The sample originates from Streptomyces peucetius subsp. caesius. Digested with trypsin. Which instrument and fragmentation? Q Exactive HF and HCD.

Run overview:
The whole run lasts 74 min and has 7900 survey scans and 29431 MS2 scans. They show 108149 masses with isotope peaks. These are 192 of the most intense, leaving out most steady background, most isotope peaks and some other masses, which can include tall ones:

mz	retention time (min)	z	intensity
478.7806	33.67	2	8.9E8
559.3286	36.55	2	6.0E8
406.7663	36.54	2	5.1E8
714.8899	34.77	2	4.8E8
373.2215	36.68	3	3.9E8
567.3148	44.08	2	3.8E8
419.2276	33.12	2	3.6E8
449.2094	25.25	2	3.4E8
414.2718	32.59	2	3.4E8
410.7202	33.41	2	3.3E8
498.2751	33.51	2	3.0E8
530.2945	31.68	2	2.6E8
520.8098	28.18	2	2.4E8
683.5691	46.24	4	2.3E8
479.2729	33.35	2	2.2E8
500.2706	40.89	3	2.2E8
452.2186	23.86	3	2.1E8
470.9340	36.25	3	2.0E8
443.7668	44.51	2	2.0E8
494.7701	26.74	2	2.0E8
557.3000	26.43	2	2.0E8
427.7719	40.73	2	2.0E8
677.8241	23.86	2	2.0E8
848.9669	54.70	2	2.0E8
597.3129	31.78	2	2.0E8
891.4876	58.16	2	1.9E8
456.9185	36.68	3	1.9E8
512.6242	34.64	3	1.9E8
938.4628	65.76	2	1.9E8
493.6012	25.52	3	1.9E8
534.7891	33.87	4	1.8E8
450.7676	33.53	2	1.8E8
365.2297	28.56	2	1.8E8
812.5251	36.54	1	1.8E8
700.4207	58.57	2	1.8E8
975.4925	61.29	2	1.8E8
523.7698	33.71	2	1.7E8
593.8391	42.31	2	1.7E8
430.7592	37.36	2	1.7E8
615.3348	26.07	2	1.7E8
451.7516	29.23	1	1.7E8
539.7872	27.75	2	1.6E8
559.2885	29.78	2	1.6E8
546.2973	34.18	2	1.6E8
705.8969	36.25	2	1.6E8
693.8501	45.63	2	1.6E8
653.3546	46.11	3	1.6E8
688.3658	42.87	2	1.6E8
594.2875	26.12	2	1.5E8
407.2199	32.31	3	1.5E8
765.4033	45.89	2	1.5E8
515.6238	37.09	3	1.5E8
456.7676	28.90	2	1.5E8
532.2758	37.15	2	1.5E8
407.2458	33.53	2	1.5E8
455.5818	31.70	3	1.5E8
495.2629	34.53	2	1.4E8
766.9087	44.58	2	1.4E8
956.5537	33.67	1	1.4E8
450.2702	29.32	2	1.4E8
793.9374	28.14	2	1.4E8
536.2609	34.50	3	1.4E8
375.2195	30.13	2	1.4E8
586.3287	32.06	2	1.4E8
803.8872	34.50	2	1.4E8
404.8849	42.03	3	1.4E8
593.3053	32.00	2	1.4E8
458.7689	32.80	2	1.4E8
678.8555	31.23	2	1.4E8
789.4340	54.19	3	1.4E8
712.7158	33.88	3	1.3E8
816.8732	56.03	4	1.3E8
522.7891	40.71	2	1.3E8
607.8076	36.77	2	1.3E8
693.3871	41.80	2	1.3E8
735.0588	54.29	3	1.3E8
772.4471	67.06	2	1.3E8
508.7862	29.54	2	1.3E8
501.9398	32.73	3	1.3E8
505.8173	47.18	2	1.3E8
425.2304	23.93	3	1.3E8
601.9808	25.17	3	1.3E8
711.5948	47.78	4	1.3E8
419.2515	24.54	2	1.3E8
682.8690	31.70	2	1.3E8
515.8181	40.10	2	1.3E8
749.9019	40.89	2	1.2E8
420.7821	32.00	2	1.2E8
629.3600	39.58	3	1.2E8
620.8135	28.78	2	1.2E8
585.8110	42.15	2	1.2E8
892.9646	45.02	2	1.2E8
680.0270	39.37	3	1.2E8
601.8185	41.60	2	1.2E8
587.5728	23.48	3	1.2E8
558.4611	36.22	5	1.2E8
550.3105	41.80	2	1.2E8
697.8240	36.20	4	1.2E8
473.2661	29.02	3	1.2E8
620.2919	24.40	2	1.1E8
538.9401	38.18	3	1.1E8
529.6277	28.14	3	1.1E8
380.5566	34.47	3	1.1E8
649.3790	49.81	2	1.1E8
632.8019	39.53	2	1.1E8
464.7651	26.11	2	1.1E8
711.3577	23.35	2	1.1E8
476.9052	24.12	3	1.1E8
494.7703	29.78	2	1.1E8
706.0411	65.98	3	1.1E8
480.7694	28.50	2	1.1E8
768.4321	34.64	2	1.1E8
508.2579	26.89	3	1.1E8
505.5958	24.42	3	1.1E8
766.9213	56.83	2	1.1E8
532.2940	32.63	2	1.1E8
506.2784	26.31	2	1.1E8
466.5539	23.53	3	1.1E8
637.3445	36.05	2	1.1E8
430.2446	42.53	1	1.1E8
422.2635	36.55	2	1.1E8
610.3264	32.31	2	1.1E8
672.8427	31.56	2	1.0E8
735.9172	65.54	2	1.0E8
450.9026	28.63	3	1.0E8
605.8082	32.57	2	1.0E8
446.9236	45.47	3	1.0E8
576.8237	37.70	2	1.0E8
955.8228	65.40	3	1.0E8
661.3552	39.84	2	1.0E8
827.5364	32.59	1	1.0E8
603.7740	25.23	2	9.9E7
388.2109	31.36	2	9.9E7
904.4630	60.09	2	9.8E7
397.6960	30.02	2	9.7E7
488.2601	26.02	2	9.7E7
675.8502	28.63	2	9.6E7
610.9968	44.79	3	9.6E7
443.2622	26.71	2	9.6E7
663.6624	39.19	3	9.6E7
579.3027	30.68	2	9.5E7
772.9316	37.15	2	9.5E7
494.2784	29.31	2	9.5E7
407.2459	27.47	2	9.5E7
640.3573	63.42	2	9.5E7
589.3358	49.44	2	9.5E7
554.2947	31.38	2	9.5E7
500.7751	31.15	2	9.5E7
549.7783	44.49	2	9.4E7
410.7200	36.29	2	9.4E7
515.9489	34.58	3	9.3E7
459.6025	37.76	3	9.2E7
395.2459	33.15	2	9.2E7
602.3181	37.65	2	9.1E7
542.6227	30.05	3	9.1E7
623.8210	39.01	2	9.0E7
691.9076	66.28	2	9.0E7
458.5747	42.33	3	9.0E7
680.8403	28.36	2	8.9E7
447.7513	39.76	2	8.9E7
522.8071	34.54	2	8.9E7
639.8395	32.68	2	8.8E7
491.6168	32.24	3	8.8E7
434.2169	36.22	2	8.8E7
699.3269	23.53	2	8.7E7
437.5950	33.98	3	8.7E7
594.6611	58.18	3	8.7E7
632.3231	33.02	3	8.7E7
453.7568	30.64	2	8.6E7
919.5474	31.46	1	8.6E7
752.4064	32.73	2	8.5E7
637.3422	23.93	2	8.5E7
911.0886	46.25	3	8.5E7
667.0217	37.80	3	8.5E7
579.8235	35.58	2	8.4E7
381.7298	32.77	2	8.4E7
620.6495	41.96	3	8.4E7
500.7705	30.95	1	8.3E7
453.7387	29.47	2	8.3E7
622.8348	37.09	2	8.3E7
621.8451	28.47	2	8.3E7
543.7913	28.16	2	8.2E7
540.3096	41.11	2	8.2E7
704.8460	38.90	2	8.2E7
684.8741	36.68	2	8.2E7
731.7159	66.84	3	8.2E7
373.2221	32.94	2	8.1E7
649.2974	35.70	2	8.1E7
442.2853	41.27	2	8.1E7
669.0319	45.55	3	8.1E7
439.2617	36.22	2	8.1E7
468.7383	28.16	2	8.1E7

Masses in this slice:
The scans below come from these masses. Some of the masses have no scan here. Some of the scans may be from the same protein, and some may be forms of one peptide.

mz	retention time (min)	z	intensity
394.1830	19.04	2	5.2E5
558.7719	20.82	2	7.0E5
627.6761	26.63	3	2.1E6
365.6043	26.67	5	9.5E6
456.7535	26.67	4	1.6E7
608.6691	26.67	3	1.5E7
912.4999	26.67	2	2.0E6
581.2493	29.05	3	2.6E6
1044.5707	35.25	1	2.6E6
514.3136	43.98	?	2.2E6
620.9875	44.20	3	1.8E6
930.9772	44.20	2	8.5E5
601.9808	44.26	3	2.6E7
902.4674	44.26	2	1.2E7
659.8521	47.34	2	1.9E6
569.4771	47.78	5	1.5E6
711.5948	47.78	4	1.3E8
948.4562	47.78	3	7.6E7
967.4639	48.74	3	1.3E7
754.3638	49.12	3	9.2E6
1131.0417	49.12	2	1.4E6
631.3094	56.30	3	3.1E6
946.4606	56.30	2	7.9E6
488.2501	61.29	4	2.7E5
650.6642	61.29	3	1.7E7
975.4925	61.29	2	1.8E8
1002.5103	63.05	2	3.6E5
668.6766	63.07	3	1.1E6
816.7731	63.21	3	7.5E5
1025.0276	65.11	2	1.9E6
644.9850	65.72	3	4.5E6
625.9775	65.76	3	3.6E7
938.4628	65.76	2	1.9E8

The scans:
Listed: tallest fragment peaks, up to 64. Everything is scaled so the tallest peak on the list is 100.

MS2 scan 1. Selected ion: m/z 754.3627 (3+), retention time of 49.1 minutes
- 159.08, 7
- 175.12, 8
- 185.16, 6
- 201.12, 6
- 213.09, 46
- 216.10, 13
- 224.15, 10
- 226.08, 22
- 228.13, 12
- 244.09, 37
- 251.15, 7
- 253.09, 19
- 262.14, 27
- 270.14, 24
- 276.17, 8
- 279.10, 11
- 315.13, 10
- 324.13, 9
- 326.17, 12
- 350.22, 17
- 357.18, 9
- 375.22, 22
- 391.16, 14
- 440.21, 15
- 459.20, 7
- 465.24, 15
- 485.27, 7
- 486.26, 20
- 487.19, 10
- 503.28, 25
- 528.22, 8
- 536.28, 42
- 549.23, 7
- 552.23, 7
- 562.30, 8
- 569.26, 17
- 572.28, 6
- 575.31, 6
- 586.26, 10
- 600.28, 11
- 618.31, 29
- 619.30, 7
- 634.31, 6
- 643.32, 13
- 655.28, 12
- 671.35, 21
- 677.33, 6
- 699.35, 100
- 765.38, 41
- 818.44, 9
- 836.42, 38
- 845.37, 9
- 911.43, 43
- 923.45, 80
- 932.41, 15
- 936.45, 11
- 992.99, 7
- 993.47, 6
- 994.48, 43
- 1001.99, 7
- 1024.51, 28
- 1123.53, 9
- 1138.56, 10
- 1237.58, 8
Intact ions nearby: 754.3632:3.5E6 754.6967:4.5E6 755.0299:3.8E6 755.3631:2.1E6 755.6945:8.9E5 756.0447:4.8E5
Labelled peaks: 262.14 = y2, 375.22 = y3, 503.28 = y4, 618.31 = y5, 765.38 = y6, 836.42 = y7, 923.45 = y8, 994.48 = y9, 1123.53 = y10, 1237.58 = y11, 619.30 = y11++, 350.22 = b3, 465.24 = b4, 536.28 = b5, 699.35 = b6, 911.43 = b8, 1024.51 = b9, 1138.56 = b10, 634.31 = b11++, 485.27 = y4-H2O, 486.26 = y4-NH3, 185.16 = a2, 671.35 = a6, 159.08 = internal-AS, 213.09 = internal-PD, 216.10 = internal-NE-CO, 226.08 = internal-NE-H2O, 228.13 = internal-LN, 244.09 = internal-NE, 251.15 = internal-LH, 253.09 = internal-HD, 315.13 = internal-NEA, 324.13 = internal-HDA, 326.17 = internal-PDL, 357.18 = internal-LNE, 391.16 = internal-FDQ, 440.21 = internal-PDLN, 487.19 = internal-HDAY, 569.26 = internal-PDLNE
Proposed peptides:
1. VLHDAYPDLNEASAFDQIDK (high, 99%)

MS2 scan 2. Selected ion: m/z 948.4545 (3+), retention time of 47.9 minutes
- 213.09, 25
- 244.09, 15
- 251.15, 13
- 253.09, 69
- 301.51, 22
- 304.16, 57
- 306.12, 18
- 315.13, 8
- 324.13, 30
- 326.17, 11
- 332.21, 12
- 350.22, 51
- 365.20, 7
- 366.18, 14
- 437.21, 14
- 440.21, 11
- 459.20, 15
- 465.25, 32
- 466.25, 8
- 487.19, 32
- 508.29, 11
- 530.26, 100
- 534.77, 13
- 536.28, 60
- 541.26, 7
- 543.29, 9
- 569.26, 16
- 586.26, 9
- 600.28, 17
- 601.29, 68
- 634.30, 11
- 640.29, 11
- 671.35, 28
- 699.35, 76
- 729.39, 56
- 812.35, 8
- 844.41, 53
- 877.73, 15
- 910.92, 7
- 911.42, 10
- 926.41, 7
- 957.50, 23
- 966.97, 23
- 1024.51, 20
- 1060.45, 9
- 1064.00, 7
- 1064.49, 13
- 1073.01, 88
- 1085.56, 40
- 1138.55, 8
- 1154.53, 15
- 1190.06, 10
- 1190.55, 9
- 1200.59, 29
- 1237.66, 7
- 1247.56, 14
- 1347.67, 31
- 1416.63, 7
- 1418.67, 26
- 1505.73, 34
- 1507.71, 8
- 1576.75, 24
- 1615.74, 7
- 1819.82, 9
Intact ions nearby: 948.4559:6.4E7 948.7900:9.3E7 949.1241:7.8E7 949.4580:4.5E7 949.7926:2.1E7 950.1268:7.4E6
Against scan 1, this peptide measures about 582.28 Da heavier. Shared peaks include scan 1's b3, b4, b5, b6, b8, b9, b10 and b11++. Shifted by that mass: that scan's y2 to 844.41 (y7 here), y3 to 957.50 (y8 here), y4 to 1085.56 (y9 here), y5 to 1200.59 (y10 here), y6 to 1347.67 (y11 here).
Labelled peaks: 304.16 = y2, 530.26 = y4, 601.29 = y5, 729.39 = y6, 365.20 = y6++, 844.41 = y7, 957.50 = y8, 1085.56 = y9, 543.29 = y9++, 1200.59 = y10, 1347.67 = y11, 1418.67 = y12, 1505.73 = y13, 1576.75 = y14, 1819.82 = y16, 966.97 = y17++, 1073.01 = y19++, 1154.53 = y20++, 1190.06 = y21++, 1247.56 = y22++, 877.73 = y23+++, 350.22 = b3, 465.25 = b4, 536.28 = b5, 699.35 = b6, 911.42 = b8, 1024.51 = b9, 1138.55 = b10, 634.30 = b11++, 534.77 = y9-NH3++, 1064.00 = y19-H2O++, 1064.49 = y19-NH3++, 332.21 = b3-H2O, 508.29 = a5, 671.35 = a6, 213.09 = internal-PD, 244.09 = internal-NE, 251.15 = internal-LH, 253.09 = internal-HD, 315.13 = internal-NEA, 324.13 = internal-HDA, 326.17 = internal-PDL, 366.18 = internal-LHD, 437.21 = internal-LHDA, 440.21 = internal-PDLN, 487.19 = internal-HDAY, 569.26 = internal-PDLNE, 640.29 = internal-PDLNEA
Proposed peptides:
1. VLHDAYPDLNEASAFDQIDKAPEER (high, 99%)

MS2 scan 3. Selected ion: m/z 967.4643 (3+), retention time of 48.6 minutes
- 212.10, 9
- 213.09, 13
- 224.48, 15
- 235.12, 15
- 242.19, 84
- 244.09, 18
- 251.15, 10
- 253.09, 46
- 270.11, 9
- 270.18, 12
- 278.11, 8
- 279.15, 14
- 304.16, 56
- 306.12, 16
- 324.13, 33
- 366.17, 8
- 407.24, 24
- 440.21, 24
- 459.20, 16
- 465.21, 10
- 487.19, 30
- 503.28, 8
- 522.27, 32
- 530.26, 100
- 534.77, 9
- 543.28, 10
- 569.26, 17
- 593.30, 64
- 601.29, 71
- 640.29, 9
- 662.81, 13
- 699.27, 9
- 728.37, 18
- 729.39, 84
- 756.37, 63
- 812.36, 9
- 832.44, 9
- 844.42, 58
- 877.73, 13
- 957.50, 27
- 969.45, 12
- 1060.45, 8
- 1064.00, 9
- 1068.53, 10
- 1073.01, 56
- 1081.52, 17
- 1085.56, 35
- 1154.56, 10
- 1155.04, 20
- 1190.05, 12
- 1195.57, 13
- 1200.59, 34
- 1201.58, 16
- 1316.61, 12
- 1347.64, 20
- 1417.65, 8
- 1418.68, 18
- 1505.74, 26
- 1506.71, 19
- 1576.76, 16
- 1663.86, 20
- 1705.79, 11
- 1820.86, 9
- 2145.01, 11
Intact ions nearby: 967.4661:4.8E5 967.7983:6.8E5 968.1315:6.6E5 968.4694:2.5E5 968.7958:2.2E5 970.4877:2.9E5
Against scan 2, this peptide measures about 57.03 Da heavier. The peaks in common include that scan's y10, y11, y12, y13, y14, y19++, y21++ and y23+++. Moved by the same mass: scan 2's b3 to 407.24, b5 to 593.30, b6 to 756.37, b9 to 1081.52, b10 to 1195.57.
Labelled peaks: 304.16 = y2, 530.26 = y4, 601.29 = y5, 729.39 = y6, 844.42 = y7, 957.50 = y8, 1085.56 = y9, 543.28 = y9++, 1200.59 = y10, 1347.64 = y11, 1418.68 = y12, 1505.74 = y13, 1576.76 = y14, 1705.79 = y15, 2145.01 = y19, 1073.01 = y19++, 1154.56 = y20++, 1190.05 = y21++, 877.73 = y23+++, 270.18 = b2, 407.24 = b3, 522.27 = b4, 593.30 = b5, 756.37 = b6, 1081.52 = b9, 1195.57 = b10, 662.81 = b11++, 1068.53 = y9-NH3, 534.77 = y9-NH3++, 1064.00 = y19-H2O++, 242.19 = a2, 213.09 = internal-PD, 244.09 = internal-NE, 251.15 = internal-LH, 253.09 = internal-HD, 324.13 = internal-HDA, 366.17 = internal-LHD, 440.21 = internal-PDLN, 487.19 = internal-HDAY, 569.26 = internal-PDLNE, 640.29 = internal-PDLNEA
Proposed peptides:
1. [+57.0215]-VLHDAYPDLNEASAFDQIDKAPEER (medium, 70%)

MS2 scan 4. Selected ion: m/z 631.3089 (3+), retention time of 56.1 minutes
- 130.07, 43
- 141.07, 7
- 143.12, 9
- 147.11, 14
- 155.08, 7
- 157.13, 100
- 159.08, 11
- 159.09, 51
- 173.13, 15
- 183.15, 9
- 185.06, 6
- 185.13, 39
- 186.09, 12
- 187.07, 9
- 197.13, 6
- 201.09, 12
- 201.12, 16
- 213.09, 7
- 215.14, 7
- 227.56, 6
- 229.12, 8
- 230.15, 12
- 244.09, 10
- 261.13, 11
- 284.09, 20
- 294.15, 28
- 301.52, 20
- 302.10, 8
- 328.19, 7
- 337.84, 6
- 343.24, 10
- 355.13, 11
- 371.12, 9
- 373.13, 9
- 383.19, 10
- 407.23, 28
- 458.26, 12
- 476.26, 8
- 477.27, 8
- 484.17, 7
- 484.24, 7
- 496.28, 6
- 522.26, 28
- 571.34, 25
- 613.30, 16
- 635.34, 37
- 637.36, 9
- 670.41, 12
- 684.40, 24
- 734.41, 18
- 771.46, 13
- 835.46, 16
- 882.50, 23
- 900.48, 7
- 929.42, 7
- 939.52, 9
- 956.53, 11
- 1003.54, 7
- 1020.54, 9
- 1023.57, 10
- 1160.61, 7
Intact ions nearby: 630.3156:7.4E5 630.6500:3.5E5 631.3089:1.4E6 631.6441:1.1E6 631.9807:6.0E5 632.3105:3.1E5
Labelled peaks: 147.11 = y1, 294.15 = y2, 407.23 = y3, 522.26 = y4, 635.34 = y5, 734.41 = y6, 835.46 = y7, 1020.54 = y9, 185.13 = b2, 230.15 = y2-CH4SO, 343.24 = y3-CH4SO, 458.26 = y4-CH4SO, 571.34 = y5-CH4SO, 771.46 = y7-CH4SO, 157.13 = a2, 159.08 = internal-EG-CO, 173.13 = internal-TV-CO, 186.09 = internal-GQ, 187.07 = internal-EG, 201.09 = internal-AE, 201.12 = internal-TV, 229.12 = internal-LD, 244.09 = internal-GDA, 284.09 = internal-EGD-H2O, 302.10 = internal-EGD, 328.19 = internal-VLD, 373.13 = internal-EGDA, 159.09 = imm. W
Proposed peptides:
1. ALEGDAEWGQTVLDLM[+15.9949]K (high, 99%)

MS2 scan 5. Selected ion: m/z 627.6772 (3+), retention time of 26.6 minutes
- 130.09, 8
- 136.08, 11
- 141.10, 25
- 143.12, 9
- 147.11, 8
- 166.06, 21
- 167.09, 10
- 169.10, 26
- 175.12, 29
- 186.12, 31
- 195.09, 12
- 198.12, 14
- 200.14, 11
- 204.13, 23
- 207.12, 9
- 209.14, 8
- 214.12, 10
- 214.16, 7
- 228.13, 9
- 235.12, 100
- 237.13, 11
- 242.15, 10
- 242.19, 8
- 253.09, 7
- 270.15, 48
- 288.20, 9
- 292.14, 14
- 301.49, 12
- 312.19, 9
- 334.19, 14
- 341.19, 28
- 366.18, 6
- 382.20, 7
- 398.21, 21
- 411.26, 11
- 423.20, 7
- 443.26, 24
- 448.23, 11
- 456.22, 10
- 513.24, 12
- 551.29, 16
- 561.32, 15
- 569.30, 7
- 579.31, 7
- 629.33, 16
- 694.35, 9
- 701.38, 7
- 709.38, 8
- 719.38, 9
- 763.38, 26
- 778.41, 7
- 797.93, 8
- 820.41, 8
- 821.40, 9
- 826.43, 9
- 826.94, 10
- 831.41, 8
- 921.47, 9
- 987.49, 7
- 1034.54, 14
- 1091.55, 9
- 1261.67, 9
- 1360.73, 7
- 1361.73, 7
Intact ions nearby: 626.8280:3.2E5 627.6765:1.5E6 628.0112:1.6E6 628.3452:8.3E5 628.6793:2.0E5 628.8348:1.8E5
Labelled peaks: 147.11 = y1, 204.13 = y2, 341.19 = y3, 456.22 = y4, 569.30 = y5, 763.38 = y7, 382.20 = y7++, 1034.54 = y10, 1261.67 = y12, 1360.73 = y13, 826.43 = y15++, 130.09 = y1-NH3, 186.12 = y2-H2O, 551.29 = y5-H2O, 1361.73 = y13 iso1
Proposed peptides:
1. TKPH[+57.0215]VNIGTIGHIDHGK (very low, 30%)
2. TKPHVNIGTIGH[+57.0215]IDHGK (very low, 25%)
3. TK[+57.0215]PHVNIGTIGHIDHGK (very low, 20%)
4. [+57.0215]-TKPHVNIGTIGHIDHGK (very low, 10%)

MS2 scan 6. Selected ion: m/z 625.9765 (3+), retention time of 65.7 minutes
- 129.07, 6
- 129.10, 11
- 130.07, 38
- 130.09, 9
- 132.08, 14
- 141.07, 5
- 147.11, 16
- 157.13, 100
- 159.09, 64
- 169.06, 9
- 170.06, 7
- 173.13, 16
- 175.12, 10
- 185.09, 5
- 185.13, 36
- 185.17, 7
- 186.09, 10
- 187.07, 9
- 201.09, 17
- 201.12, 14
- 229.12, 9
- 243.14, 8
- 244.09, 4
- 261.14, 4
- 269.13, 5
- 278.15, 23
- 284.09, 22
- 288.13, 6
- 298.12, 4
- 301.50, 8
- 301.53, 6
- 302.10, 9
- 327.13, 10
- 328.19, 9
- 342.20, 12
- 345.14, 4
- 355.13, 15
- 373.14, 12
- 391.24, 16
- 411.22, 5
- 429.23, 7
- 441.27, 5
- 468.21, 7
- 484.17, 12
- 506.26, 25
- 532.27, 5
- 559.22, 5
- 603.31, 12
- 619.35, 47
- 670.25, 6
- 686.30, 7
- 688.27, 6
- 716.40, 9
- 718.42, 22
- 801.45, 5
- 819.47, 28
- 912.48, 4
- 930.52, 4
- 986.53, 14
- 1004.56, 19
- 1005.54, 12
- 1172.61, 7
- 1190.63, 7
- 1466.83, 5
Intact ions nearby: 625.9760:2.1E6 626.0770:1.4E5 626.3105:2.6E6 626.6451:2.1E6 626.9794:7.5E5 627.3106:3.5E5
Relative to scan 4, the neutral mass is about 16.00 Da lighter. The peaks in common include scan 4's b2 and y1. Moved by the same mass: scan 4's y2 to 278.15, y3 to 391.24, y4 to 506.26, y5 to 619.35, y6 to 718.42.
Labelled peaks: 147.11 = y1, 278.15 = y2, 391.24 = y3, 506.26 = y4, 619.35 = y5, 718.42 = y6, 819.47 = y7, 1190.63 = y10, 185.13 = b2, 686.30 = b7, 129.10 = y1-H2O, 130.09 = y1-NH3, 801.45 = y7-H2O, 986.53 = y9-H2O, 1172.61 = y10-H2O, 468.21 = b5-H2O, 157.13 = a2, 169.06 = internal-EG-H2O, 173.13 = internal-TV-CO, 186.09 = internal-GQ, 187.07 = internal-EG, 201.09 = internal-AE, 201.12 = internal-TV, 229.12 = internal-LD, 243.14 = internal-LE, 244.09 = internal-GDA, 284.09 = internal-EGD-H2O, 302.10 = internal-EGD, 328.19 = internal-VLD, 342.20 = internal-LDL, 373.14 = internal-EGDA, 429.23 = internal-TVLD, 441.27 = internal-VLDL, 159.09 = imm. W
Proposed peptides:
1. ALEGDAEWGQTVLDLMK (high, 99%)

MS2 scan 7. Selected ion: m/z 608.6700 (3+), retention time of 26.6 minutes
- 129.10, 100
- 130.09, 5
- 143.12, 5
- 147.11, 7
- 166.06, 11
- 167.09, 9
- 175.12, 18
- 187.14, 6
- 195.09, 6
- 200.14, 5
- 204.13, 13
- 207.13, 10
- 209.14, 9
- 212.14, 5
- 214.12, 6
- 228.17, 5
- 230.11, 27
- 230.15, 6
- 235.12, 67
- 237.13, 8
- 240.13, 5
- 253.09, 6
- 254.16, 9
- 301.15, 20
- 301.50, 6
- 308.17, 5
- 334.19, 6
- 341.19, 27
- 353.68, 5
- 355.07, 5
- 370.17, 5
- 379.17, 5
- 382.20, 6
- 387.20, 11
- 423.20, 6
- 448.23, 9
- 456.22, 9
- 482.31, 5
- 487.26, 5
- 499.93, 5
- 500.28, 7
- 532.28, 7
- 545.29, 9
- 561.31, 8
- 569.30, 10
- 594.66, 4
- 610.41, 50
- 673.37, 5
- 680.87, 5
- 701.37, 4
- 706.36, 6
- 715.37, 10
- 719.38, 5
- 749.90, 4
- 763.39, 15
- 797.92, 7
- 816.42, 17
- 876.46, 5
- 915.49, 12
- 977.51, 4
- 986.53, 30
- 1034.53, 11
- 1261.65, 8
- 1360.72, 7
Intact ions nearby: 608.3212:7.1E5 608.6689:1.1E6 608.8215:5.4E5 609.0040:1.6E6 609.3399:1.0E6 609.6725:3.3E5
Labelled peaks: 147.11 = y1, 204.13 = y2, 341.19 = y3, 456.22 = y4, 569.30 = y5, 706.36 = y6, 353.68 = y6++, 763.39 = y7, 382.20 = y7++, 876.46 = y8, 977.51 = y9, 1034.53 = y10, 1261.65 = y12, 1360.72 = y13, 680.87 = y13++, 499.93 = y14+++, 797.92 = y15++, 230.15 = b2, 129.10 = y1-H2O, 130.09 = y1-NH3, 212.14 = b2-H2O, 308.17 = internal-IGH, 334.19 = internal-PHV, 423.20 = internal-GHID, 448.23 = internal-PHVN, 561.31 = internal-PHVNI
Proposed peptides:
1. TKPHVNIGTIGHIDHGK (high, 99%)
Probable second peptide in the scan: TQAVTSQIPDR (2+), giving 175.12 = y1, 230.11 = b2, 301.15 = b3, 387.20 = y3, 715.37 = y6, 816.42 = y7, 915.49 = y8, 986.53 = y9

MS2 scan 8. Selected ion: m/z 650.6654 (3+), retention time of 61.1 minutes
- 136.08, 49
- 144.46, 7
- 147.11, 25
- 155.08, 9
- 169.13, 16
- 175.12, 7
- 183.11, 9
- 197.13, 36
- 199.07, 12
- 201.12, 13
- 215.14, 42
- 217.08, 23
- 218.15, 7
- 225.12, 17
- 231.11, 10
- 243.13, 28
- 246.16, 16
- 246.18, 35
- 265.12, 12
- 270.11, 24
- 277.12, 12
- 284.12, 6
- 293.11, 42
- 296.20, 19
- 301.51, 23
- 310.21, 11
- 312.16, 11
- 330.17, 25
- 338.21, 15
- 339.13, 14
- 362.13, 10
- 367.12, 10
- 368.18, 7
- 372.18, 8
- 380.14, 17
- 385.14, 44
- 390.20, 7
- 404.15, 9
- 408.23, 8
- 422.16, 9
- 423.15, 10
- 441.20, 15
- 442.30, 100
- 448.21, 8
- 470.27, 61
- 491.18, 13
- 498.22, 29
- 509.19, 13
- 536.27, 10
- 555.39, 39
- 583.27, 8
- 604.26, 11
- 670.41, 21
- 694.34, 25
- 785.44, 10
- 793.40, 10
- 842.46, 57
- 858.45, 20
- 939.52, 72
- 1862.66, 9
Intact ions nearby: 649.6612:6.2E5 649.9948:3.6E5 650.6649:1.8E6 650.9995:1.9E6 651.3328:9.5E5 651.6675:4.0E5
Labelled peaks: 147.11 = y1, 246.18 = y2, 442.30 = y4, 555.39 = y5, 670.41 = y6, 785.44 = y7, 842.46 = y8, 939.52 = y9, 470.27 = y9++, 243.13 = b2, 225.12 = b2-H2O, 338.21 = b3-H2O, 215.14 = a2, 155.08 = internal-PG, 169.13 = internal-PV-CO, 183.11 = internal-LS-H2O, 197.13 = internal-PV, 199.07 = internal-SE-H2O, 201.12 = internal-LS, 217.08 = internal-SE, 265.12 = internal-EY-CO, 270.11 = internal-PGD, 277.12 = internal-EF, 293.11 = internal-EY, 296.20 = internal-PVV, 310.21 = internal-LPV, 312.16 = internal-LSE-H2O, 330.17 = internal-LSE, 362.13 = internal-SEY-H2O, 380.14 = internal-SEY, 385.14 = internal-PGDD, 404.15 = internal-EYE-H2O, 422.16 = internal-EYE, 441.20 = internal-DDLP, 498.22 = internal-PGDDL, 509.19 = internal-SEYE, 136.08 = imm. Y
Proposed peptides:
1. ELLSEYEFPGDDLPVVK (high, 99%)

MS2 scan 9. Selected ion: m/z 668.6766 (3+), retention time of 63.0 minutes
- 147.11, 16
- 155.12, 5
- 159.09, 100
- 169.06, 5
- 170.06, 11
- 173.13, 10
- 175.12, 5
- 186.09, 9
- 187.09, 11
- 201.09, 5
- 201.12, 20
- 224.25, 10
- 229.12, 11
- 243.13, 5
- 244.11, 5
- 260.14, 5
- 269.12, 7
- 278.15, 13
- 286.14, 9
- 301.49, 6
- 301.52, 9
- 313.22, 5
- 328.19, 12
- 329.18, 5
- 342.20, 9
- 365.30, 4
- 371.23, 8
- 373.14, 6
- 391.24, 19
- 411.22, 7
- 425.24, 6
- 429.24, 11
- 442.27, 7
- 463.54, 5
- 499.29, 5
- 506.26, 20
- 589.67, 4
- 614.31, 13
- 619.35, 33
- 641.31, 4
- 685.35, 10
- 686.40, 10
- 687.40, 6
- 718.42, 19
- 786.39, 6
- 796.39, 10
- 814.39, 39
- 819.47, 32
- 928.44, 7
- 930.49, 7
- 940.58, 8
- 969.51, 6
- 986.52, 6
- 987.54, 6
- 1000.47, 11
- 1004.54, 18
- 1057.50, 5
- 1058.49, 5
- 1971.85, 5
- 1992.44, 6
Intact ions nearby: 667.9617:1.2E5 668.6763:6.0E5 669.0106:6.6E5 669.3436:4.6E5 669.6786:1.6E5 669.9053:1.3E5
Against scan 6, this peptide measures about 128.10 Da heavier. The peaks in common include that scan's y1, y2, y3, y4, y5, y6 and y7. Shifted by that mass: scan 6's b2 to 313.22 (b3 here), b7 to 814.39 (b8 here).
Labelled peaks: 147.11 = y1, 278.15 = y2, 391.24 = y3, 506.26 = y4, 619.35 = y5, 718.42 = y6, 819.47 = y7, 1004.54 = y9, 313.22 = b3, 442.27 = b4, 499.29 = b5, 614.31 = b6, 685.35 = b7, 814.39 = b8, 1000.47 = b9, 1057.50 = b10, 930.49 = y8-NH3, 986.52 = y9-H2O, 425.24 = b4-NH3, 796.39 = b8-H2O, 173.13 = internal-TV-CO, 186.09 = internal-GQ, 201.09 = internal-AE, 201.12 = internal-TV, 229.12 = internal-LD, 243.13 = internal-LE, 244.11 = internal-WG, 328.19 = internal-VLD, 329.18 = internal-QTV, 342.20 = internal-LDL, 373.14 = internal-EGDA, 429.24 = internal-TVLD, 159.09 = imm. W
Proposed peptides:
1. KALEGDAEWGQTVLDLMK (high, 99%)

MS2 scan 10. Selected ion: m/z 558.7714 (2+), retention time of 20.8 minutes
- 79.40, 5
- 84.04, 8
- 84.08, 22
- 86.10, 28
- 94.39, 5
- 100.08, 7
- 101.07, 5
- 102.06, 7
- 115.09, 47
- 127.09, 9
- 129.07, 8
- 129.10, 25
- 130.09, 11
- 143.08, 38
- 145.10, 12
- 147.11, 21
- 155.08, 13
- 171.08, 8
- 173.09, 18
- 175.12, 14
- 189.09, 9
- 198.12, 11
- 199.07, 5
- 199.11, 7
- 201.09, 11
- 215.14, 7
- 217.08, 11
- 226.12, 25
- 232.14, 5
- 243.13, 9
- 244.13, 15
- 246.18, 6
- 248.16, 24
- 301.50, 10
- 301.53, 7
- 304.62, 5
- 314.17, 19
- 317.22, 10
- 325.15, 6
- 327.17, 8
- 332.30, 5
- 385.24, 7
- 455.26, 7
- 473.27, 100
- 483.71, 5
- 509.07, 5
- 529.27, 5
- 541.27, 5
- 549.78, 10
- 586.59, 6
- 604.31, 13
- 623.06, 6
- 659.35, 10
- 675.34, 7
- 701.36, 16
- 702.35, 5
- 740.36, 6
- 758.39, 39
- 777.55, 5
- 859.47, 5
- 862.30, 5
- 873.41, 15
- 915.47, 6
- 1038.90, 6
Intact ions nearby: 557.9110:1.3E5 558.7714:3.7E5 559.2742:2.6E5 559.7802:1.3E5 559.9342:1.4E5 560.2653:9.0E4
Labelled peaks: 147.11 = y1, 248.16 = y2, 473.27 = y4, 604.31 = y5, 701.36 = y6, 758.39 = y7, 873.41 = y8, 143.08 = b2, 244.13 = b3, 129.10 = y1-H2O, 130.09 = y1-NH3, 455.26 = y4-H2O, 740.36 = y7-H2O, 226.12 = b3-H2O, 115.09 = a2, 127.09 = internal-GP-CO, 145.10 = internal-AT-CO, 155.08 = internal-GP, 173.09 = internal-AT, 189.09 = internal-TD-CO, 199.07 = internal-TD-H2O, 217.08 = internal-TD, 327.17 = internal-PQT, 84.04 = imm. Q-NH3, 84.08 = imm. K-NH3, 101.07 = imm. Q
Proposed peptides:
1. AATDGPMPQTK (high, 99%)

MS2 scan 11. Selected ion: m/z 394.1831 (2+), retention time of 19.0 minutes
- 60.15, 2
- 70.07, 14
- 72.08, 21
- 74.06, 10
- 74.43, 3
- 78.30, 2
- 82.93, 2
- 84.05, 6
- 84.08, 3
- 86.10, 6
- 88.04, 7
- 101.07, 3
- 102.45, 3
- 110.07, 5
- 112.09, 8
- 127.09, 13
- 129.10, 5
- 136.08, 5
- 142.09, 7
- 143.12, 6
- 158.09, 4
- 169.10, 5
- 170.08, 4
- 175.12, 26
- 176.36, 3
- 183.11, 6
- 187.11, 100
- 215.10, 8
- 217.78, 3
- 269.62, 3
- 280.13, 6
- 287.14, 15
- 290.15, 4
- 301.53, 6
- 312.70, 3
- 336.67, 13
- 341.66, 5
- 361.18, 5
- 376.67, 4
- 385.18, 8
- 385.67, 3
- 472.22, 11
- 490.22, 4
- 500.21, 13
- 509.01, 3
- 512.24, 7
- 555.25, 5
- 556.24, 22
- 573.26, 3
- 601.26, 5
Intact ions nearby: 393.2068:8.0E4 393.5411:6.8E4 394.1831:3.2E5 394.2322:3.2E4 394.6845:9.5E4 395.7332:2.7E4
Labelled peaks: 175.12 = y1, 290.15 = y2, 361.18 = y3, 490.22 = y4, 169.10 = b2, 158.09 = y1-NH3, 472.22 = y4-H2O, 601.26 = y5-H2O, 280.13 = b3-H2O, 385.18 = parent-H2O++, 385.67 = parent-NH3++, 70.07 = imm. P, 84.05 = imm. E-H2O, 88.04 = imm. D, 112.09 = imm. R-NH3
Proposed peptides:
1. APEEADR (high, 98%)

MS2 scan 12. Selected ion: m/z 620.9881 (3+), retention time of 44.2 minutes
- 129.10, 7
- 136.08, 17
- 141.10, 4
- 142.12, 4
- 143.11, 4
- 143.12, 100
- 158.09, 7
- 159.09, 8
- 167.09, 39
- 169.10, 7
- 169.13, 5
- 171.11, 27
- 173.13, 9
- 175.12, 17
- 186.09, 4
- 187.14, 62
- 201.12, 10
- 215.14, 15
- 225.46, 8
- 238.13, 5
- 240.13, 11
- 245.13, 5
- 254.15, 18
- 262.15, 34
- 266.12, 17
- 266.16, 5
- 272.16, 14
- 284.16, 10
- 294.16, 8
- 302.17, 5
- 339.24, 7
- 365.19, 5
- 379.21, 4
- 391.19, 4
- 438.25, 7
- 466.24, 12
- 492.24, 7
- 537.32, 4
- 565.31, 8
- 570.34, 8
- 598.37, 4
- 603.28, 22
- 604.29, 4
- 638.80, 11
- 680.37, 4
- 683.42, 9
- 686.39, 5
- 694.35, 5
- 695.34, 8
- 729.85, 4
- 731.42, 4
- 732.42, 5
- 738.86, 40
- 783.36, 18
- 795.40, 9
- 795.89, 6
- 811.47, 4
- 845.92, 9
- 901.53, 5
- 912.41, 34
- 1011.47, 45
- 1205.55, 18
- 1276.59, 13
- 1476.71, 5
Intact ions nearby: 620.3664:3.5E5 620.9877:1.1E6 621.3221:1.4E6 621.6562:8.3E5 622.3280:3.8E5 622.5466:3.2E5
Labelled peaks: 175.12 = y1, 262.15 = y2, 391.19 = y3, 492.24 = y4, 783.36 = y6, 912.41 = y7, 1011.47 = y8, 1205.55 = y9, 603.28 = y9++, 1276.59 = y10, 638.80 = y10++, 695.34 = y11++, 1476.71 = y12, 738.86 = y12++, 795.40 = y13++, 845.92 = y14++, 171.11 = b2, 272.16 = b3, 158.09 = y1-NH3, 245.13 = y2-NH3, 729.85 = y12-H2O++, 254.15 = b3-H2O, 143.12 = a2, 173.13 = internal-IS-CO, 187.14 = internal-IT-CO, 201.12 = internal-IS, 215.14 = internal-IT, 238.13 = internal-AH[+57.0215]-CO, 266.12 = internal-AH[+57.0215], 284.16 = internal-TIS-H2O, 294.16 = internal-H[+57.0215]V, 302.17 = internal-TIS, 365.19 = internal-AH[+57.0215]V, 379.21 = internal-IAH[+57.0215], 466.24 = internal-SIAH[+57.0215], 136.08 = imm. Y
Proposed peptides:
1. GITISIAH[+57.0215]VEYQTESR (fairly high, 90%)

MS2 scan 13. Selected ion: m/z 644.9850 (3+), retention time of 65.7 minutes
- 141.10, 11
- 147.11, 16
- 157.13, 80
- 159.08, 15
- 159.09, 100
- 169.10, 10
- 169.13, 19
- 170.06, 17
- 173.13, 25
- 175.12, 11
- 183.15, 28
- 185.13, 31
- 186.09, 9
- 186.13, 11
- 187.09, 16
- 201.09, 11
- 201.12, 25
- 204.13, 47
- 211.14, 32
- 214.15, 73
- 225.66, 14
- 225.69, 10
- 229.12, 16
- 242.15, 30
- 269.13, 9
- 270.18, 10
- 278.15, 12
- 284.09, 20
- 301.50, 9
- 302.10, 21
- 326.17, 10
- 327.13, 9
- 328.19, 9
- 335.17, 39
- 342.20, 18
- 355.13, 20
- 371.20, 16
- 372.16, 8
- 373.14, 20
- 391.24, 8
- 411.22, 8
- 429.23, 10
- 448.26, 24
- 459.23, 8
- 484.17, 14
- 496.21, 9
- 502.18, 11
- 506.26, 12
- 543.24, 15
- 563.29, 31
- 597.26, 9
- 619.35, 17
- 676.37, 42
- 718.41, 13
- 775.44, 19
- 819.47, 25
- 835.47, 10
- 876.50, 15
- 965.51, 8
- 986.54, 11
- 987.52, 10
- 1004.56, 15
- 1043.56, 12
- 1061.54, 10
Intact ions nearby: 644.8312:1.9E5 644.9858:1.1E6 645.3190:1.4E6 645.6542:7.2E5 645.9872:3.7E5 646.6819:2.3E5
Compared with scan 6, the neutral mass is about 57.03 Da heavier. Shared peaks include scan 6's y1, y2, y3, y4, y5, y6 and y7. Shifted by that mass: scan 6's b2 to 242.15.
Labelled peaks: 147.11 = y1, 278.15 = y2, 391.24 = y3, 506.26 = y4, 619.35 = y5, 718.41 = y6, 819.47 = y7, 242.15 = b2, 371.20 = b3, 543.24 = b5, 986.54 = y9-H2O, 987.52 = y9-NH3, 214.15 = a2, 284.09 = internal-EGD-H2O, 302.10 = internal-EGD, 328.19 = internal-VLD, 342.20 = internal-LDL, 373.14 = internal-EGDA, 429.23 = internal-TVLD, 159.09 = imm. W
Proposed peptides:
1. [+57.0215]-ALEGDAEWGQTVLDLMK (medium, 70%)

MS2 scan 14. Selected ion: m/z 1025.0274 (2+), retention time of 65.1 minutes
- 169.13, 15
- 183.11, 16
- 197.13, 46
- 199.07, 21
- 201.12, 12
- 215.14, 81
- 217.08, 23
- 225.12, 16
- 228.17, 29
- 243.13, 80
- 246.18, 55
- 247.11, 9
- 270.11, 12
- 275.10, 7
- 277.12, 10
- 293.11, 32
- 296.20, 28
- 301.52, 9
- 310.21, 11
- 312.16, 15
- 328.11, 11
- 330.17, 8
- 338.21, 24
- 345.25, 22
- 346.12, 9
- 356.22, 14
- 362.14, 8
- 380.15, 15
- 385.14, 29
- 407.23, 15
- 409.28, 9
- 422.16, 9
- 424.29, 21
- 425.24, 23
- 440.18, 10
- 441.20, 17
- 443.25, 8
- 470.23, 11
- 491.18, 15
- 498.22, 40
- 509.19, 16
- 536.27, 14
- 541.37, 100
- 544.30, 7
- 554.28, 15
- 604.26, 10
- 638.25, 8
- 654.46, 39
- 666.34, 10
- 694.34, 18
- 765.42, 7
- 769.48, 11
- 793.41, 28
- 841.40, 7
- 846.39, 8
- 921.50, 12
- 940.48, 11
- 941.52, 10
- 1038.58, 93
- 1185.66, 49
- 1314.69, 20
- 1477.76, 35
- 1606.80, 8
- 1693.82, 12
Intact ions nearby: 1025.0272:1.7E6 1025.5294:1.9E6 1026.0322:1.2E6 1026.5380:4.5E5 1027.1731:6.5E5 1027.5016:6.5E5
Relative to scan 8, this peptide measures about 99.07 Da heavier. Shared peaks include scan 8's b2. Moved by the same mass: that scan's y1 to 246.18 (y2 here), y2 to 345.25 (y3 here), y4 to 541.37 (y5 here), y5 to 654.46 (y6 here), y6 to 769.48 (y7 here).
Labelled peaks: 246.18 = y2, 345.25 = y3, 541.37 = y5, 654.46 = y6, 769.48 = y7, 941.52 = y9, 1038.58 = y10, 1185.66 = y11, 1314.69 = y12, 1477.76 = y13, 1606.80 = y14, 1693.82 = y15, 243.13 = b2, 356.22 = b3, 443.25 = b4, 228.17 = y2-H2O, 225.12 = b2-H2O, 338.21 = b3-H2O, 425.24 = b4-H2O, 554.28 = b5-H2O, 846.39 = b7-H2O, 215.14 = a2, 169.13 = internal-PV-CO, 183.11 = internal-LS-H2O, 197.13 = internal-PV, 199.07 = internal-SE-H2O, 201.12 = internal-LS, 217.08 = internal-SE, 270.11 = internal-PGD, 275.10 = internal-EY-H2O, 277.12 = internal-EF, 293.11 = internal-EY, 296.20 = internal-PVV, 310.21 = internal-LPV, 362.14 = internal-SEY-H2O, 380.15 = internal-SEY, 385.14 = internal-PGDD, 409.28 = internal-LPVV, 422.16 = internal-EYE, 424.29 = internal-PVVK, 440.18 = internal-YEF, 441.20 = internal-DDLP, 498.22 = internal-PGDDL, 509.19 = internal-SEYE
Proposed peptides:
1. ELLSEYEFPGDDLPVVKV (high, 99%)

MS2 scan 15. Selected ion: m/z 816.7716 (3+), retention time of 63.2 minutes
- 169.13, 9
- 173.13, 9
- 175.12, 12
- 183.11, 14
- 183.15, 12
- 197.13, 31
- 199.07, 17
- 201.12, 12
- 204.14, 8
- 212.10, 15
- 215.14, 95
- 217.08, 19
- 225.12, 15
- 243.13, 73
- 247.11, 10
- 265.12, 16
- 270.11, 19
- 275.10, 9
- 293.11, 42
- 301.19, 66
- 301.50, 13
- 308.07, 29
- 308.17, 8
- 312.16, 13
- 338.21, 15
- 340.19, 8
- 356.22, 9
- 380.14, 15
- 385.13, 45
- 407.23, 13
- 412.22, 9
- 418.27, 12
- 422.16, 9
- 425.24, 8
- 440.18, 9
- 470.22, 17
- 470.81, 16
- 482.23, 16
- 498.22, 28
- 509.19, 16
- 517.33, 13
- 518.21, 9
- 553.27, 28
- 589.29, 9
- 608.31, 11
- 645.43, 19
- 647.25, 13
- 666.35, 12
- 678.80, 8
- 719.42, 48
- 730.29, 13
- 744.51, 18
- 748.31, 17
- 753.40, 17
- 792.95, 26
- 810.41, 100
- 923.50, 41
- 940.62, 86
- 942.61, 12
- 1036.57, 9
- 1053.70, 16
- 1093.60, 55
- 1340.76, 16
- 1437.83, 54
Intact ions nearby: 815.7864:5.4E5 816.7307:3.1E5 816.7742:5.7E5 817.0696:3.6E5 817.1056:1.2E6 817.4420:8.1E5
Against scan 14, the neutral mass is about 399.25 Da heavier. Shared peaks include that scan's b2 and b3. Moved by the same mass: that scan's y2 to 645.43 (y6 here), y3 to 744.51 (y7 here), y5 to 940.62 (y9 here), y6 to 1053.70 (y10 here), y9 to 1340.76 (y13 here).
Labelled peaks: 418.27 = y4, 517.33 = y5, 645.43 = y6, 744.51 = y7, 940.62 = y9, 470.81 = y9++, 1053.70 = y10, 1340.76 = y13, 1437.83 = y14, 719.42 = y14++, 792.95 = y15++, 243.13 = b2, 356.22 = b3, 201.12 = y4-NH3++, 225.12 = b2-H2O, 338.21 = b3-H2O, 425.24 = b4-H2O, 215.14 = a2, 270.11 = internal-PGD, 380.14 = internal-SEY, 385.13 = internal-PGDD, 422.16 = internal-EYE, 440.18 = internal-YEF, 498.22 = internal-PGDDL, 509.19 = internal-SEYE
Proposed peptides:
1. ELLSEYEFPGDDLPVVKVSALK (high, 99%)
Probable second peptide in the scan: M[+15.9949]C[+57.0215]PIETPEGPNIGLIGSLASYGR (3+), giving 175.12 = y1, 308.07 = b2, 482.23 = y4, 518.21 = b4, 553.27 = y5, 647.25 = b5, 810.41 = y8, 923.50 = y9, 1093.60 = y11

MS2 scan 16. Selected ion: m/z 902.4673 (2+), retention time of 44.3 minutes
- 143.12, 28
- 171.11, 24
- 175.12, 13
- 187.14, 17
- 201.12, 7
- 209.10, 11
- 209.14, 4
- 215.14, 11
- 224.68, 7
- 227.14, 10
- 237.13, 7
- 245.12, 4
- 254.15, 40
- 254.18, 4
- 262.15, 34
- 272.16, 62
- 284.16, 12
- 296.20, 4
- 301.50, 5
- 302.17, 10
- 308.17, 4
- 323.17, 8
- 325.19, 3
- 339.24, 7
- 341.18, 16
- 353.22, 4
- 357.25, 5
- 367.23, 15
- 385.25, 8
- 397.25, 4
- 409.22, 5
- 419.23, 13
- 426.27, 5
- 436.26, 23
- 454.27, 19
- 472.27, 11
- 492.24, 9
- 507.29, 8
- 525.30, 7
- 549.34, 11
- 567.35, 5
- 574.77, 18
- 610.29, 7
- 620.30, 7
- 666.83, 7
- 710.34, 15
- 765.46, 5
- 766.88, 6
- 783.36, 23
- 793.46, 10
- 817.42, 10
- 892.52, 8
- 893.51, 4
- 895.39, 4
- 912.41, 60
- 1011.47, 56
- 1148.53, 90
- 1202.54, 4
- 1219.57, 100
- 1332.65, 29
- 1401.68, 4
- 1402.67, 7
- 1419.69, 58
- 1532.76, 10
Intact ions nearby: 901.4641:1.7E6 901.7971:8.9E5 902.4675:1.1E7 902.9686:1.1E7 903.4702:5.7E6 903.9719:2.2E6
Compared with scan 12, this peptide measures about 57.02 Da lighter. Recurring here: scan 12's b2, b3, y1, y2, y4, y6, y7 and y8. Shifted by that mass, divided by the ion's charge: scan 12's y9 to 1148.53, y9++ to 574.77, y10 to 1219.57, y10++ to 610.29, y11++ to 666.83.
Labelled peaks: 175.12 = y1, 262.15 = y2, 492.24 = y4, 620.30 = y5, 783.36 = y6, 912.41 = y7, 1011.47 = y8, 1148.53 = y9, 574.77 = y9++, 1219.57 = y10, 610.29 = y10++, 1332.65 = y11, 666.83 = y11++, 1419.69 = y12, 710.34 = y12++, 1532.76 = y13, 766.88 = y13++, 817.42 = y14++, 171.11 = b2, 272.16 = b3, 385.25 = b4, 472.27 = b5, 793.46 = b8, 892.52 = b9, 245.12 = y2-NH3, 895.39 = y7-NH3, 1202.54 = y10-NH3, 1401.68 = y12-H2O, 1402.67 = y12-NH3, 254.15 = b3-H2O, 367.23 = b4-H2O, 454.27 = b5-H2O, 567.35 = b6-H2O, 143.12 = a2, 357.25 = a4, 765.46 = a8, 187.14 = internal-IT-CO, 201.12 = internal-IS, 209.10 = internal-AH, 209.14 = internal-HV-CO, 215.14 = internal-IT, 237.13 = internal-HV, 284.16 = internal-TIS-H2O, 302.17 = internal-TIS, 308.17 = internal-AHV
Proposed peptides:
1. GITISIAHVEYQTESR (high, 99%)

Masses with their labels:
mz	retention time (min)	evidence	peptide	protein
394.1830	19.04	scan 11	APEEADR	a variant or close relative of tuf
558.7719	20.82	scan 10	AATDGPMPQTK	tuf
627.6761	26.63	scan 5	TKPH[+57.0215]VNIGTIGHIDHGK (site uncertain)	tuf
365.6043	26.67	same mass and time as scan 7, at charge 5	TKPHVNIGTIGHIDHGK	tuf
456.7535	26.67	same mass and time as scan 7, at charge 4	TKPHVNIGTIGHIDHGK	tuf
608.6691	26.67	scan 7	TKPHVNIGTIGHIDHGK	tuf
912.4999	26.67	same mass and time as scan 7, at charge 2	TKPHVNIGTIGHIDHGK	tuf
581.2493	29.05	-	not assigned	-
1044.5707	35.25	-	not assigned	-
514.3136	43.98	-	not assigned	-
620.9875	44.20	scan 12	GITISIAH[+57.0215]VEYQTESR	tuf
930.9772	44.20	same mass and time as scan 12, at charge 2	GITISIAH[+57.0215]VEYQTESR	tuf
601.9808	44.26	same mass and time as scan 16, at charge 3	GITISIAHVEYQTESR	tuf
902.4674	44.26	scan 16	GITISIAHVEYQTESR	tuf
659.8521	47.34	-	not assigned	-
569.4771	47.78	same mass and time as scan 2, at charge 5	VLHDAYPDLNEASAFDQIDKAPEER	tuf
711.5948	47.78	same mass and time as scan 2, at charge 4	VLHDAYPDLNEASAFDQIDKAPEER	tuf
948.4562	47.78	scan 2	VLHDAYPDLNEASAFDQIDKAPEER	tuf
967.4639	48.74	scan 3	[+57.0215]-VLHDAYPDLNEASAFDQIDKAPEER (uncertain)	tuf, if the peptide is right
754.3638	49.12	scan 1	VLHDAYPDLNEASAFDQIDK	tuf
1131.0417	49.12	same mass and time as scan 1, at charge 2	VLHDAYPDLNEASAFDQIDK	tuf
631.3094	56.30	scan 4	ALEGDAEWGQTVLDLM[+15.9949]K	tuf
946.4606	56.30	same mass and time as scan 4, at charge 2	ALEGDAEWGQTVLDLM[+15.9949]K	tuf
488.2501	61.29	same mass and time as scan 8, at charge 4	ELLSEYEFPGDDLPVVK	tuf
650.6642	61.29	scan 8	ELLSEYEFPGDDLPVVK	tuf
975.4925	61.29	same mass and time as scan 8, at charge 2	ELLSEYEFPGDDLPVVK	tuf
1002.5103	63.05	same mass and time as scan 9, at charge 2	KALEGDAEWGQTVLDLMK	tuf
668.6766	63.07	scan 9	KALEGDAEWGQTVLDLMK	tuf
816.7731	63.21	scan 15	ELLSEYEFPGDDLPVVKVSALK	tuf
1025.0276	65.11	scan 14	ELLSEYEFPGDDLPVVKV	tuf
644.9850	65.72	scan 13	[+57.0215]-ALEGDAEWGQTVLDLMK (uncertain)	tuf, if the peptide is right
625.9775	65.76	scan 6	ALEGDAEWGQTVLDLMK	tuf
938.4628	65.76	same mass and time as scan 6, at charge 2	ALEGDAEWGQTVLDLMK	tuf

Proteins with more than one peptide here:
- Scans 1, 2, 4, 5, 6, 7, 8, 9, 10, 11, 12, 14, 15 and 16: 11 peptides of Elongation factor Tu (tuf, A0ABY6ICY7) or of its close relatives. Scans 3 and 13 may belong here too.